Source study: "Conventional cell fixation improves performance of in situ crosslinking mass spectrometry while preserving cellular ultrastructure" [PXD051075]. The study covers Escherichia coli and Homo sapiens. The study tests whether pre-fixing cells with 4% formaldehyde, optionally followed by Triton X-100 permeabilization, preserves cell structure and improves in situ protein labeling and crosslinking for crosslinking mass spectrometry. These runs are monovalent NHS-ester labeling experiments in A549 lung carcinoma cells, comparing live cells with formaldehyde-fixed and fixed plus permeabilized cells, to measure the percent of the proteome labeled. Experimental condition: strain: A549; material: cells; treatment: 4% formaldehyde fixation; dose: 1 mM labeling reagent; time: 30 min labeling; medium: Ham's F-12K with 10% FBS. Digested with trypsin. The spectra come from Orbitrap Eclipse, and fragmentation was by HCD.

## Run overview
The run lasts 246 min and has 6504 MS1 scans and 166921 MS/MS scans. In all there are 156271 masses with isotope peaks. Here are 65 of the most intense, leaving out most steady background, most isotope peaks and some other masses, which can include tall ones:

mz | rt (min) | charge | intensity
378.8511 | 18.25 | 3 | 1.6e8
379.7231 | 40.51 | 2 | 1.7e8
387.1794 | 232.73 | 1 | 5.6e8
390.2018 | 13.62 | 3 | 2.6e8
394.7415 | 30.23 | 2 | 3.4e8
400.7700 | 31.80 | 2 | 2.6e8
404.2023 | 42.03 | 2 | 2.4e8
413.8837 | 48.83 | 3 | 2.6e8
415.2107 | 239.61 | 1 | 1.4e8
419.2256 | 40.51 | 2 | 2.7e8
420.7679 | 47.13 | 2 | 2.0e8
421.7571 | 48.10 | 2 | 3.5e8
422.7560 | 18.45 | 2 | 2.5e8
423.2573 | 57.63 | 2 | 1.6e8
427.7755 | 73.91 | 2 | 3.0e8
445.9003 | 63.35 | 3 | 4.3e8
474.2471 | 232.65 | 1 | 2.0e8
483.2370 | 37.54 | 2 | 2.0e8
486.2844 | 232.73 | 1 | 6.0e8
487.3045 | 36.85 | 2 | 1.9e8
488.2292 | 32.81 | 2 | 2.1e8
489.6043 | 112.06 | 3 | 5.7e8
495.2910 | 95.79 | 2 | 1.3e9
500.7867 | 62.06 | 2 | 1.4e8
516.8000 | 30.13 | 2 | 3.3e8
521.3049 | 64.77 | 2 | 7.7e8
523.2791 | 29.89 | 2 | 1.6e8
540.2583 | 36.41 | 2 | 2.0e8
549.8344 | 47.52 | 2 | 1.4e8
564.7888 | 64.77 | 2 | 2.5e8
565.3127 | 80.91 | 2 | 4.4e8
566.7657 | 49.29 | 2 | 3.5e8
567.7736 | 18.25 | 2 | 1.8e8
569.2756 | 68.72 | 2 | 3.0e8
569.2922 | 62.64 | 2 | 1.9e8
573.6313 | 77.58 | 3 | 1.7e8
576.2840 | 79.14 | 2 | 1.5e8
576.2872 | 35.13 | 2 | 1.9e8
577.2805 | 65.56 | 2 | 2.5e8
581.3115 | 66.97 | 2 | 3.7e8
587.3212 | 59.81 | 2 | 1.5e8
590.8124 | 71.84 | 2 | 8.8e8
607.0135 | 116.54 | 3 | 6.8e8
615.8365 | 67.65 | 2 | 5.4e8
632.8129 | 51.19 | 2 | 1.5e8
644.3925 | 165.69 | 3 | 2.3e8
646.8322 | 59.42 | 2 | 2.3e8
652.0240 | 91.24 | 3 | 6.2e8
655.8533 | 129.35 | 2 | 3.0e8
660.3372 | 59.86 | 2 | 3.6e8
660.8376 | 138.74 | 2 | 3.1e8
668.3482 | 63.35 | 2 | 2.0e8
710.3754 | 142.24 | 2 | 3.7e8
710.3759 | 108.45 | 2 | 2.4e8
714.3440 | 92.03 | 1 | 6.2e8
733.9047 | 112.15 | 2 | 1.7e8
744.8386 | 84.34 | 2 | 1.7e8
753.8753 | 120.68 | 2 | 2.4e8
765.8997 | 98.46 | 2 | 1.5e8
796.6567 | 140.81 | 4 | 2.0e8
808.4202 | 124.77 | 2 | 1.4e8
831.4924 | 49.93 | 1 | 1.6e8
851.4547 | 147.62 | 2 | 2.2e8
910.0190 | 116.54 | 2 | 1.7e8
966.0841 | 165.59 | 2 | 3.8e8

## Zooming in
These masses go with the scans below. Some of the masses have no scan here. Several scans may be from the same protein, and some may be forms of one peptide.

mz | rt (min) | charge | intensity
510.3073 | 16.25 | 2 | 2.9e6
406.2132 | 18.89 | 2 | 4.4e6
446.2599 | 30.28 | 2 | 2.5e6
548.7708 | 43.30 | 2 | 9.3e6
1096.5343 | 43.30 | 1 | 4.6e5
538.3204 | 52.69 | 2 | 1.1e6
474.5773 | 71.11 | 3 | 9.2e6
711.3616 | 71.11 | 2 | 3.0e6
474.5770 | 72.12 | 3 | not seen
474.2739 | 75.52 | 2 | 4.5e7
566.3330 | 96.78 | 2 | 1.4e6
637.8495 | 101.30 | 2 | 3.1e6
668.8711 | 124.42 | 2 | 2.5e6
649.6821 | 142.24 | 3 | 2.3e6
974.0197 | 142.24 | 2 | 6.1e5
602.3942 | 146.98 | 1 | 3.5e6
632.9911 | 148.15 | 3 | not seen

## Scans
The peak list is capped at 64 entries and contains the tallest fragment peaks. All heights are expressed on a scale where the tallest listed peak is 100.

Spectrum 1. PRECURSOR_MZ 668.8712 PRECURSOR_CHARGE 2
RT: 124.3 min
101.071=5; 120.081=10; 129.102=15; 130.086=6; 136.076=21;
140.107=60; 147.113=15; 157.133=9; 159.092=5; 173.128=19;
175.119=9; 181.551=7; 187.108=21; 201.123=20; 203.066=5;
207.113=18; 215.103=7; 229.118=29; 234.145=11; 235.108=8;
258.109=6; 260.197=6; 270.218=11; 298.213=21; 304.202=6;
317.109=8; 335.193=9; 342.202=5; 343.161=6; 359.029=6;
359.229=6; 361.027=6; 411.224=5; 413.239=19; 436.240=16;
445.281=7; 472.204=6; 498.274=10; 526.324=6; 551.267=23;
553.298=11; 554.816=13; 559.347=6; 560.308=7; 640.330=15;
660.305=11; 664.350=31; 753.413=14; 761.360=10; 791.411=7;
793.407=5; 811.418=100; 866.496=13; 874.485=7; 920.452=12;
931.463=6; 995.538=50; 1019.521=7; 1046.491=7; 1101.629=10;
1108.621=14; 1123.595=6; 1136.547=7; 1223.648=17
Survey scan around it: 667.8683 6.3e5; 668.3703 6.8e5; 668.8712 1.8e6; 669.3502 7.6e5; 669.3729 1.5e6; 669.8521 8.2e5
Peak identities: 147.113 y1; 234.145 y2; 335.193 y3; 436.240 y4; 551.267 y5; 664.350 y6; 811.418 y7; 995.538 y8; 498.274 y8++; 1108.621 y9; 554.816 y9++; 1223.648 y10; 229.118 b2; 342.202 b3; 526.324 b4; 129.102 y1-H2O; 130.086 y1-NH3; 793.407 y7-H2O; 201.123 a2; 270.218 internal-LK[+56.0262]-CO; 298.213 internal-LK[+56.0262]; 413.239 internal-DLK[+56.0262]; 445.281 internal-LK[+56.0262]F; 560.308 internal-DLK[+56.0262]F; 120.081 Imm-F
Best candidate: IDLK[+56.0262]FIDTTSK
ID confidence: 90%
Close rivals: none

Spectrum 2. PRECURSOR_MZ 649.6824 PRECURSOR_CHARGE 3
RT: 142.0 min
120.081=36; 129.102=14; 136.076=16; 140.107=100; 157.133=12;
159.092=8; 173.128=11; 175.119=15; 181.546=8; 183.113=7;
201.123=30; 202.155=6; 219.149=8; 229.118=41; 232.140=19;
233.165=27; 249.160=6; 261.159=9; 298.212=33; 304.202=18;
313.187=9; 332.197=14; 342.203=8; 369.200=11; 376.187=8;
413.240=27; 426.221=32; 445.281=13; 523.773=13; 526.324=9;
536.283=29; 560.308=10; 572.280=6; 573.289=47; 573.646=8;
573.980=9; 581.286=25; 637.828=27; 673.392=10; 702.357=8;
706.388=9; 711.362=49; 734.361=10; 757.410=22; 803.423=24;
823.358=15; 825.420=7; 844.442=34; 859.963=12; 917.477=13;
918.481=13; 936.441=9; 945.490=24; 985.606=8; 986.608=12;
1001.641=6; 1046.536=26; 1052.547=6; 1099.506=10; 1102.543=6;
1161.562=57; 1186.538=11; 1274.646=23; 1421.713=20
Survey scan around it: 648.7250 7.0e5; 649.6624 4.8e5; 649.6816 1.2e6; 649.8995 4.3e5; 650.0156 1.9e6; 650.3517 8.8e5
Relative to scan 1, this peptide measures about 610.30 Da heavier. Recurring here: that scan's b2, b3 and b4. Shifted by that mass: that scan's y1 to 757.410 (y6 here), y2 to 844.442 (y7 here), y3 to 945.490 (y8 here), y4 to 1046.536 (y9 here), y5 to 1161.562 (y10 here).
Peak identities: 175.119 y1; 232.140 y2; 369.200 y3; 426.221 y4; 573.289 y5; 757.410 y6; 844.442 y7; 945.490 y8; 1046.536 y9; 523.773 y9++; 1161.562 y10; 581.286 y10++; 1274.646 y11; 637.828 y11++; 1421.713 y12; 711.362 y12++; 803.423 y13++; 859.963 y14++; 573.646 y14+++; 917.477 y15++; 229.118 b2; 342.203 b3; 526.324 b4; 673.392 b5; 572.280 y10-H2O++; 702.357 y12-H2O++; 201.123 a2; 233.165 internal-FI-CO; 261.159 internal-FI; 298.212 internal-LK[+56.0262]; 304.202 internal-K[+56.0262]F-CO; 332.197 internal-K[+56.0262]F; 376.187 internal-FID; 413.240 internal-DLK[+56.0262]; 445.281 internal-LK[+56.0262]F; 560.308 internal-DLK[+56.0262]F; 120.081 Imm-F; 573.980 y14+++ M+1
Best candidate: IDLK[+56.0262]FIDTTSK[+56.0262]FGHGR
ID confidence: 90%
Close rivals: none

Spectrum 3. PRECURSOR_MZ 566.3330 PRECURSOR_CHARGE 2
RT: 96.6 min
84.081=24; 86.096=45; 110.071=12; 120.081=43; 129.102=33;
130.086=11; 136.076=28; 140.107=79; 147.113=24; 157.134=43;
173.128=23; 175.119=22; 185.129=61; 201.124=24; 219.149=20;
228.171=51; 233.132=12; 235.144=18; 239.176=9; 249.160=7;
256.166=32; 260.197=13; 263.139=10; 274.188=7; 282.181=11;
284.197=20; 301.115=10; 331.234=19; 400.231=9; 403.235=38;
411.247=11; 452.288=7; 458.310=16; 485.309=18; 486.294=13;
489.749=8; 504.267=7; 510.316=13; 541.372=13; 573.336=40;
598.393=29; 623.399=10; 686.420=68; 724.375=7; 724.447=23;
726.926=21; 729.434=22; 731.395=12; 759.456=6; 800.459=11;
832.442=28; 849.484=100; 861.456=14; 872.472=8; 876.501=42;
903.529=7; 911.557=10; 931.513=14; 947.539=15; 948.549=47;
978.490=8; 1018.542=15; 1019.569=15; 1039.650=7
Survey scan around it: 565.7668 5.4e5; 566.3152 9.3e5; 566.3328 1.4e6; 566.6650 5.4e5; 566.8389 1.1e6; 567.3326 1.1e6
Peak identities: 147.113 y1; 331.234 y2; 541.372 y4; 598.393 y5; 729.434 y6; 876.501 y7; 947.539 y8; 256.166 b2; 403.235 b3; 129.102 y1-H2O; 130.086 y1-NH3; 157.134 a1; 228.171 a2; 452.288 internal-GPLK[+56.0262]; 84.081 Imm-K-NH3; 86.096 Imm-L/I; 120.081 Imm-F
Best candidate: K[+56.0262]AFMGPLK[+56.0262]K
ID confidence: 85%
Close rivals: none

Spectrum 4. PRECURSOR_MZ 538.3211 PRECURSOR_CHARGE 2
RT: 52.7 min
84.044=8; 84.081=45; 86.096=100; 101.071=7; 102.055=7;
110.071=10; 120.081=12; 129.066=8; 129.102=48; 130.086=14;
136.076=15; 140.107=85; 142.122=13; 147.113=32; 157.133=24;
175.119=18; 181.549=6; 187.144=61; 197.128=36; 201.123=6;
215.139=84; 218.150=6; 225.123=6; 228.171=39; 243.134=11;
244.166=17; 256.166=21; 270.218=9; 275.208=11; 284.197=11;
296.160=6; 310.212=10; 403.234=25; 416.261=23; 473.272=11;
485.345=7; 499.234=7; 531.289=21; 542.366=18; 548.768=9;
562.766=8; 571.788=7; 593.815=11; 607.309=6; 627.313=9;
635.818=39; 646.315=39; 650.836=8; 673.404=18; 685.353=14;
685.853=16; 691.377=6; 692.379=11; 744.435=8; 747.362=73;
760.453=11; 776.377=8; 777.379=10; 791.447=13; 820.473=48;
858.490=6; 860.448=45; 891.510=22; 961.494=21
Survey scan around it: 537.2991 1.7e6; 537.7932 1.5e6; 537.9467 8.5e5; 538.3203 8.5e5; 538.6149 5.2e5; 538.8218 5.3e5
Relative to scan 3, the neutral mass is about 56.02 Da lighter. Recurring here: scan 3's b2, b3 and y1. Moved by the same mass: that scan's y2 to 275.208, y4 to 485.345, y5 to 542.366, y6 to 673.404, y7 to 820.473.
Peak identities: 147.113 y1; 275.208 y2; 485.345 y4; 542.366 y5; 673.404 y6; 820.473 y7; 891.510 y8; 256.166 b2; 403.234 b3; 129.102 y1-H2O; 130.086 y1-NH3; 157.133 a1; 228.171 a2; 84.081 Imm-K-NH3; 86.096 Imm-L/I; 120.081 Imm-F
Best candidate: K[+56.0262]AFMGPLKK
ID confidence: 90%
Close rivals: none

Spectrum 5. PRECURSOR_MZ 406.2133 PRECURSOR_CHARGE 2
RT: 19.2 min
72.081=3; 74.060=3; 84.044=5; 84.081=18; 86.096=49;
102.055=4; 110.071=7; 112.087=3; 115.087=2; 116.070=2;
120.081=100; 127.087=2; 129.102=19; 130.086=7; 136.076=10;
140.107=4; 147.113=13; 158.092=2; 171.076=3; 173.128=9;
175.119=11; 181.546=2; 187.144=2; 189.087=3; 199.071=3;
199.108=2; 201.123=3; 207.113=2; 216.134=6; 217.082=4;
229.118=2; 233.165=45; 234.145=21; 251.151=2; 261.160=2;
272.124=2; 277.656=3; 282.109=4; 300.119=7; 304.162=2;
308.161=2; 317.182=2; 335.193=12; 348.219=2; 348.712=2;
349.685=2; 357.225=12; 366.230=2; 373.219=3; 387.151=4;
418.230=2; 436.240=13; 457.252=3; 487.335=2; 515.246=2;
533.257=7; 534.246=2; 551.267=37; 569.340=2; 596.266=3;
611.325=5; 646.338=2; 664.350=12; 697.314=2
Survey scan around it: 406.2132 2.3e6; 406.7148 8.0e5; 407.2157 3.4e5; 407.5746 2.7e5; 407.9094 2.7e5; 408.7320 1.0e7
Compared with scan 1, the neutral mass is about 525.32 Da lighter. Shared peaks include scan 1's y1, y2, y3, y4, y5 and y6.
Peak identities: 147.113 y1; 234.145 y2; 335.193 y3; 436.240 y4; 551.267 y5; 664.350 y6; 261.160 b2; 129.102 y1-H2O; 130.086 y1-NH3; 216.134 y2-H2O; 317.182 y3-H2O; 418.230 y4-H2O; 533.257 y5-H2O; 534.246 y5-NH3; 646.338 y6-H2O; 233.165 a2; 171.076 internal-TS-H2O; 189.087 internal-TS; 199.071 internal-DT-H2O; 201.123 internal-ID-CO; 217.082 internal-DT; 229.118 internal-ID; 74.060 Imm-T; 84.081 Imm-K-NH3; 86.096 Imm-L/I; 120.081 Imm-F
Best candidate: FIDTTSK
ID confidence: 99%
Close rivals: none

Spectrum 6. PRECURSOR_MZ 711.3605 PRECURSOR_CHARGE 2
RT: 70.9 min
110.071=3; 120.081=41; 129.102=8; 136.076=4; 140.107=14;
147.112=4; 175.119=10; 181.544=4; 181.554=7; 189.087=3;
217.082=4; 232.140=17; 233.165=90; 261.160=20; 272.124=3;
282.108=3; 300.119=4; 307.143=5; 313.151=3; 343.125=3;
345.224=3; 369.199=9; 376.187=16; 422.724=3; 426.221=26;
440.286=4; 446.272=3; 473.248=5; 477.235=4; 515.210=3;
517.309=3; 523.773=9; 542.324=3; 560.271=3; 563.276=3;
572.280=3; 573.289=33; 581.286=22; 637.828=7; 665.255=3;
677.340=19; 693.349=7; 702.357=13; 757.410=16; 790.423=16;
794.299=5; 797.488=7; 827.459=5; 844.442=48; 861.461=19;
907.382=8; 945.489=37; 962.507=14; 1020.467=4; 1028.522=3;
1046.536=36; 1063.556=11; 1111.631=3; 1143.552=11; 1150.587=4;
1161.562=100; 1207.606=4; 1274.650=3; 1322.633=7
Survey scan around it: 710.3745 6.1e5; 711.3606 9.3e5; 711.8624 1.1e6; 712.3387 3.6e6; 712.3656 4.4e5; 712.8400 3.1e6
Against scan 2, the neutral mass is about 525.32 Da lighter. Recurring here: scan 2's y7, y8, y9, y9++, y10, y10++, y11 and y11++.
Peak identities: 175.119 y1; 232.140 y2; 369.199 y3; 426.221 y4; 573.289 y5; 757.410 y6; 844.442 y7; 422.724 y7++; 945.489 y8; 473.248 y8++; 1046.536 y9; 523.773 y9++; 1161.562 y10; 581.286 y10++; 1274.650 y11; 637.828 y11++; 261.160 b2; 376.187 b3; 477.235 b4; 1028.522 y9-H2O; 1143.552 y10-H2O; 572.280 y10-H2O++; 560.271 b5-H2O; 233.165 a2; 702.357 parent-H2O++; 189.087 internal-TS; 217.082 internal-DT; 110.071 Imm-H; 120.081 Imm-F
Best candidate: FIDTTSK[+56.0262]FGHGR
ID confidence: 90%
Close rivals: none

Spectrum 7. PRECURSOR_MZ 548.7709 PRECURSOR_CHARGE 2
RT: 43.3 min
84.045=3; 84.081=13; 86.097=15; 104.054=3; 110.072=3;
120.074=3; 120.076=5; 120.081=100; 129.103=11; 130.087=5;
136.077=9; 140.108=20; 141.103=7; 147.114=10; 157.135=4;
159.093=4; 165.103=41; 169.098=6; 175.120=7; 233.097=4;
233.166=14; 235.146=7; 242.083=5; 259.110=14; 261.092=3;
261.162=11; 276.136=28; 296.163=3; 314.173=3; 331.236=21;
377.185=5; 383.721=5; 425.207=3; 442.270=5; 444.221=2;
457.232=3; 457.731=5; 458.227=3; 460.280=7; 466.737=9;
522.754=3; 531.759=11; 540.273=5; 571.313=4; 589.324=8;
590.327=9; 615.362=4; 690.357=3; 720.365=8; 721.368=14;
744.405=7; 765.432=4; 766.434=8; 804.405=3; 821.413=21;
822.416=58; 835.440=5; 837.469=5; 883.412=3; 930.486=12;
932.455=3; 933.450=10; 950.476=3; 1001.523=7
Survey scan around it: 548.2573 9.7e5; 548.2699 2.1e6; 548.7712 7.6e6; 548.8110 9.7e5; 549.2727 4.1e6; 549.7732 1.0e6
Peak identities: 147.114 y1; 331.236 y2; 460.280 y3; 589.324 y4; 720.365 y5; 821.413 y6; 276.136 b2; 377.185 b3; 129.103 y1-H2O; 130.087 y1-NH3; 442.270 y3-H2O; 571.313 y4-H2O; 932.455 y7-NH3; 259.110 b2-NH3; 84.045 Imm-E-H2O; 84.081 Imm-K-NH3; 104.054 Imm-M; 120.081 Imm-F
Best candidate: FQTMEEK[+56.0262]K
ID confidence: 90%
Close rivals: none

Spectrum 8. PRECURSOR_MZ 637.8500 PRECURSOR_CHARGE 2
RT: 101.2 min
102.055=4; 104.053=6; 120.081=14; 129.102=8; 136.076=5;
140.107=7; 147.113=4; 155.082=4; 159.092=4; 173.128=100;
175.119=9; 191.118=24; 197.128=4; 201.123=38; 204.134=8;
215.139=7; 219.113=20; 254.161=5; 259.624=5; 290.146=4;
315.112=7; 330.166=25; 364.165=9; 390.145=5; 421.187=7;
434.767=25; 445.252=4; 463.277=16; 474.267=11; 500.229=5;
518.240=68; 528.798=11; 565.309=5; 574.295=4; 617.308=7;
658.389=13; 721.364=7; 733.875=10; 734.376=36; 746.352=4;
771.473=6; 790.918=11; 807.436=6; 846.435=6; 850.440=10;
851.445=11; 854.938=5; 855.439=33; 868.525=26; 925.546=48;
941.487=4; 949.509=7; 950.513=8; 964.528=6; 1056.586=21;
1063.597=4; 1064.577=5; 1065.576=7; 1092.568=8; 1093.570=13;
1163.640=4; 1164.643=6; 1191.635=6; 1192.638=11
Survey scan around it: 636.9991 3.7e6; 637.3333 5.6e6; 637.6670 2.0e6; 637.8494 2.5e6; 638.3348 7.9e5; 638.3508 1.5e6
Peak identities: 175.119 y1; 290.146 y2; 474.267 y3; 658.389 y4; 771.473 y5; 868.525 y6; 434.767 y6++; 925.546 y7; 463.277 y7++; 1056.586 y8; 528.798 y8++; 219.113 b2; 617.308 b6; 191.118 a2; 104.053 Imm-M; 120.081 Imm-F
Best candidate: AFMGPLK[+56.0262]K[+56.0262]DR
ID confidence: 90%
Close rivals: none

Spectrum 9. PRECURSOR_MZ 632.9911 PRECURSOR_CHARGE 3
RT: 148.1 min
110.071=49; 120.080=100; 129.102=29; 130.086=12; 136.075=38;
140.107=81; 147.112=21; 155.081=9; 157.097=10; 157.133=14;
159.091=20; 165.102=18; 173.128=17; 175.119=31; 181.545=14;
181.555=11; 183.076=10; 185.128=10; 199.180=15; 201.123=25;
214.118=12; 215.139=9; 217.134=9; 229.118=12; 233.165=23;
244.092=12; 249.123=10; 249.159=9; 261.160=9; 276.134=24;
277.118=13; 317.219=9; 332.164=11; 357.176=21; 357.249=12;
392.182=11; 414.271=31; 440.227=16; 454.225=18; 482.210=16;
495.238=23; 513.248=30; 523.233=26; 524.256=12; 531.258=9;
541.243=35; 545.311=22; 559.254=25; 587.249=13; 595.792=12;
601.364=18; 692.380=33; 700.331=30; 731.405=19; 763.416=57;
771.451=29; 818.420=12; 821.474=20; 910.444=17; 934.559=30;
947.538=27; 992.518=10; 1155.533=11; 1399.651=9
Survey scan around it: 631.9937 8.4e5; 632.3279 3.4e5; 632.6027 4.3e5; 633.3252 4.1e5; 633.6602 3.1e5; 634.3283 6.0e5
Peak identities: 147.112 y1; 357.249 y3; 414.271 y4; 545.311 y5; 692.380 y6; 763.416 y7; 947.538 y8; 276.134 b2; 129.102 y1-H2O; 130.086 y1-NH3; 120.080 Imm-F
Best candidate: FQTMEEK[+56.0262]K[+56.0262]AFMGPLK
ID confidence: 90%
Close rivals: none

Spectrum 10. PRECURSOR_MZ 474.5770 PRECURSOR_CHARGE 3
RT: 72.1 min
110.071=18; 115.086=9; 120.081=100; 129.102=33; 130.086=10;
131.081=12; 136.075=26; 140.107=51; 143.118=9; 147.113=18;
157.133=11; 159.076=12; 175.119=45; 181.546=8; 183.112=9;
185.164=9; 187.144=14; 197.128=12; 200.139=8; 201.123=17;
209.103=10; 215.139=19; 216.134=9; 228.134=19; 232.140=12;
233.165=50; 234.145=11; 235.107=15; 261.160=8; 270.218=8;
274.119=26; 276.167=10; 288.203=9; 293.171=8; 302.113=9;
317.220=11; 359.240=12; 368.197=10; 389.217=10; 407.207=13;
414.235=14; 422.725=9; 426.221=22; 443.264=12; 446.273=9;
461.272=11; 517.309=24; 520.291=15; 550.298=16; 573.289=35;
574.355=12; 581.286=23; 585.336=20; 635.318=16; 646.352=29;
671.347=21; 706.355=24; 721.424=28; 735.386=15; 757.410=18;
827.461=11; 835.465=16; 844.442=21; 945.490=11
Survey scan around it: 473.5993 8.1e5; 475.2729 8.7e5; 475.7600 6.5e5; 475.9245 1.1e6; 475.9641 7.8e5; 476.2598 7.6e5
Same neutral mass as scan 6, in a different charge state. Shared peaks include that scan's y2, y4, y5, y6, y7, y7++, y8 and y10++.
Peak identities: 175.119 y1; 232.140 y2; 426.221 y4; 573.289 y5; 757.410 y6; 844.442 y7; 422.725 y7++; 945.490 y8; 581.286 y10++; 261.160 b2; 233.165 a2; 389.217 internal-K[+56.0262]FG; 110.071 Imm-H; 120.081 Imm-F
Best candidate: FIDTTSK[+56.0262]FGHGR
ID confidence: 90%
Close rivals: none

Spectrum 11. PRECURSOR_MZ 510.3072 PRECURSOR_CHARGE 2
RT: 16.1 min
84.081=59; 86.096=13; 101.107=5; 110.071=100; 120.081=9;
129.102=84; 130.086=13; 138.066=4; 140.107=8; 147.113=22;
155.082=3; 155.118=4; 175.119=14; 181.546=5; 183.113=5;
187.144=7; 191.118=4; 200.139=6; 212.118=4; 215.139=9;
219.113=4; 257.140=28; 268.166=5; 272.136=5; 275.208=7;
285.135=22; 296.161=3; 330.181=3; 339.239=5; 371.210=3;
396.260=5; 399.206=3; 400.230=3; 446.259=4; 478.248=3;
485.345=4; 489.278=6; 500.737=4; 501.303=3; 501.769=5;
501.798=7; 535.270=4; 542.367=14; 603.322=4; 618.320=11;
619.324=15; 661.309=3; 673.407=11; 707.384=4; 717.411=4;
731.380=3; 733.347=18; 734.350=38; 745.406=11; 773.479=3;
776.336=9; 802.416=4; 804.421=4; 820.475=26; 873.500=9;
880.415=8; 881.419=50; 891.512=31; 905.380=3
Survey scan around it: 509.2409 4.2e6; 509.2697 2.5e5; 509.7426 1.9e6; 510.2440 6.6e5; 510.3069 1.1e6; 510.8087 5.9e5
Against scan 4, the neutral mass is about 56.03 Da lighter. The peaks in common include that scan's y1, y2, y4, y5, y6, y7 and y8. Moved by the same mass: that scan's b2 to 200.139.
Peak identities: 147.113 y1; 275.208 y2; 485.345 y4; 542.367 y5; 673.407 y6; 820.475 y7; 891.512 y8; 446.259 y8++; 200.139 b2; 478.248 b4; 535.270 b5; 745.406 b7; 873.500 b8; 129.102 y1-H2O; 130.086 y1-NH3; 183.113 b2-NH3; 330.181 b3-NH3; 101.107 a1; 717.411 a7; 501.303 parent-H2O++; 501.798 parent-NH3++; 268.166 internal-GPL; 339.239 internal-PLK; 396.260 internal-GPLK; 399.206 internal-MGPL; 84.081 Imm-K-NH3; 86.096 Imm-L/I; 120.081 Imm-F
Best candidate: KAFMGPLKK
ID confidence: 99%
Close rivals: none
Probably co-isolated: HFDETVNR, 2+, precursor 509.24. Ions: 175.119 y1; 285.135 b2; 489.278 y4; 618.320 y5; 733.347 y6; 880.415 y7

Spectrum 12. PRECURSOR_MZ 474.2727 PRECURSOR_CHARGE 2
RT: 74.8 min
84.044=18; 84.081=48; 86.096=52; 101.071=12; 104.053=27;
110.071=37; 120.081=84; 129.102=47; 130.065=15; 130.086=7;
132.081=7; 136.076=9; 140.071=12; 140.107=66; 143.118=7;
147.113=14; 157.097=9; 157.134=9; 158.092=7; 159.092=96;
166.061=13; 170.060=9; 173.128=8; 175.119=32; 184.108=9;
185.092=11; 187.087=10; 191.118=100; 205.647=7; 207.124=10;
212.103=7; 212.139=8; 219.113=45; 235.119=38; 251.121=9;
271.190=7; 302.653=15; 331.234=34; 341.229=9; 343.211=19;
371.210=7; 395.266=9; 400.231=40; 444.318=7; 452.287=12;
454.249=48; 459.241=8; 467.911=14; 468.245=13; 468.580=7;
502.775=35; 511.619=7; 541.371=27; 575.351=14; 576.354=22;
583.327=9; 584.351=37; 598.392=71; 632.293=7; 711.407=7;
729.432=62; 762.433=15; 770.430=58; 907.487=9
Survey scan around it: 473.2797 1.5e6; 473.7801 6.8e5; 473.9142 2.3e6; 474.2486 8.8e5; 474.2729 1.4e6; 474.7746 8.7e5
Relative to scan 3, this peptide measures about 184.12 Da lighter. Recurring here: that scan's y1, y2, y4, y5 and y6. Shifted by that mass: that scan's b3 to 219.113 (b2 here).
Peak identities: 147.113 y1; 331.234 y2; 444.318 y3; 541.371 y4; 271.190 y4++; 598.392 y5; 729.432 y6; 219.113 b2; 129.102 y1-H2O; 130.086 y1-NH3; 191.118 a2; 395.266 internal-PLK[+56.0262]; 452.287 internal-GPLK[+56.0262]; 84.081 Imm-K-NH3; 86.096 Imm-L/I; 104.053 Imm-M; 120.081 Imm-F
Best candidate: AFMGPLK[+56.0262]K
ID confidence: 90%
Close rivals: none

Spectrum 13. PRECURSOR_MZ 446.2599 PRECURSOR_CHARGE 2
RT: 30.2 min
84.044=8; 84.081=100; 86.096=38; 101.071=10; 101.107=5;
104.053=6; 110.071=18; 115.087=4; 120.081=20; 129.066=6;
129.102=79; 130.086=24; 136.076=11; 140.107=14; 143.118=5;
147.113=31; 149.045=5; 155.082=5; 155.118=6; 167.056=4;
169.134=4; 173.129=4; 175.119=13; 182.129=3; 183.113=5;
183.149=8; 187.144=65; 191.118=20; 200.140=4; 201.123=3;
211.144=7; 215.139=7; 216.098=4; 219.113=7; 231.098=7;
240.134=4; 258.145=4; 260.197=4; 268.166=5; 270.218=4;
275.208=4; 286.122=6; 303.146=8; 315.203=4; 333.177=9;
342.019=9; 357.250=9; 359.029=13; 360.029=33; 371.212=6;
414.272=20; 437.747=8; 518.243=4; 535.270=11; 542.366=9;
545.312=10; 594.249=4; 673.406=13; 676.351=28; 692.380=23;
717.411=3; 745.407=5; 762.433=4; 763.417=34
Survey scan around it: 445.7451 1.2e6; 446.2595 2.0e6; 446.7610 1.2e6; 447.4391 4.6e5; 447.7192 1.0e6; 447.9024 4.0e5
Relative to scan 11, the neutral mass is about 128.09 Da lighter. The peaks in common include scan 11's b2, b5, b7 and y1. Shifted by that mass: scan 11's y4 to 357.250 (y3 here), y5 to 414.272 (y4 here), y6 to 545.312 (y5 here), y7 to 692.380 (y6 here), y8 to 763.417 (y7 here).
Peak identities: 147.113 y1; 260.197 y2; 357.250 y3; 414.272 y4; 545.312 y5; 692.380 y6; 763.417 y7; 200.140 b2; 535.270 b5; 745.407 b7; 129.102 y1-H2O; 130.086 y1-NH3; 182.129 b2-H2O; 183.113 b2-NH3; 518.243 b5-NH3; 101.107 a1; 717.411 a7; 437.747 parent-NH3++; 268.166 internal-GPL; 286.122 internal-MGP; 84.081 Imm-K-NH3; 86.096 Imm-L/I; 104.053 Imm-M; 120.081 Imm-F
Best candidate: KAFMGPLK
ID confidence: 99%
Close rivals: none

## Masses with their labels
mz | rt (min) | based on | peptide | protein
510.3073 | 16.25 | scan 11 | KAFMGPLKK | RPL3
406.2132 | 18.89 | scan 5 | FIDTTSK | RPL3 (or a close relative)
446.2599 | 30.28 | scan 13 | KAFMGPLK | RPL3
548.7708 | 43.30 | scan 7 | FQTMEEK[+56.0262]K | RPL3
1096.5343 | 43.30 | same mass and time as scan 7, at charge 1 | FQTMEEK[+56.0262]K | RPL3
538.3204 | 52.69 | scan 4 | K[+56.0262]AFMGPLKK | RPL3
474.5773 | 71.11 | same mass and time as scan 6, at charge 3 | FIDTTSK[+56.0262]FGHGR | RPL3 (or a close relative)
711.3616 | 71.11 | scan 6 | FIDTTSK[+56.0262]FGHGR | RPL3 (or a close relative)
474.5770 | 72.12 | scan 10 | FIDTTSK[+56.0262]FGHGR | RPL3 (or a close relative)
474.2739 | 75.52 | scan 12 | AFMGPLK[+56.0262]K | RPL3
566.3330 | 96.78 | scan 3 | K[+56.0262]AFMGPLK[+56.0262]K | RPL3
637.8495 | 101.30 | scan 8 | AFMGPLK[+56.0262]K[+56.0262]DR | RPL3
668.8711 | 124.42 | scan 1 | IDLK[+56.0262]FIDTTSK | RPL3
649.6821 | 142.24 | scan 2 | IDLK[+56.0262]FIDTTSK[+56.0262]FGHGR | RPL3
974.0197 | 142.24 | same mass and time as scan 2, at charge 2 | IDLK[+56.0262]FIDTTSK[+56.0262]FGHGR | RPL3
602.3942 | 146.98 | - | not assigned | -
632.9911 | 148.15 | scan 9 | FQTMEEK[+56.0262]K[+56.0262]AFMGPLK | RPL3

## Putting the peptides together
- Scans 1, 2, 3, 4, 5, 6, 7, 8, 9, 10, 11, 12 and 13: 10 peptides of Large ribosomal subunit protein uL3 (RPL3, P39023). These scans cover residues 363-396 of its 403 residues. 2 of the peptides could also come from a close relative.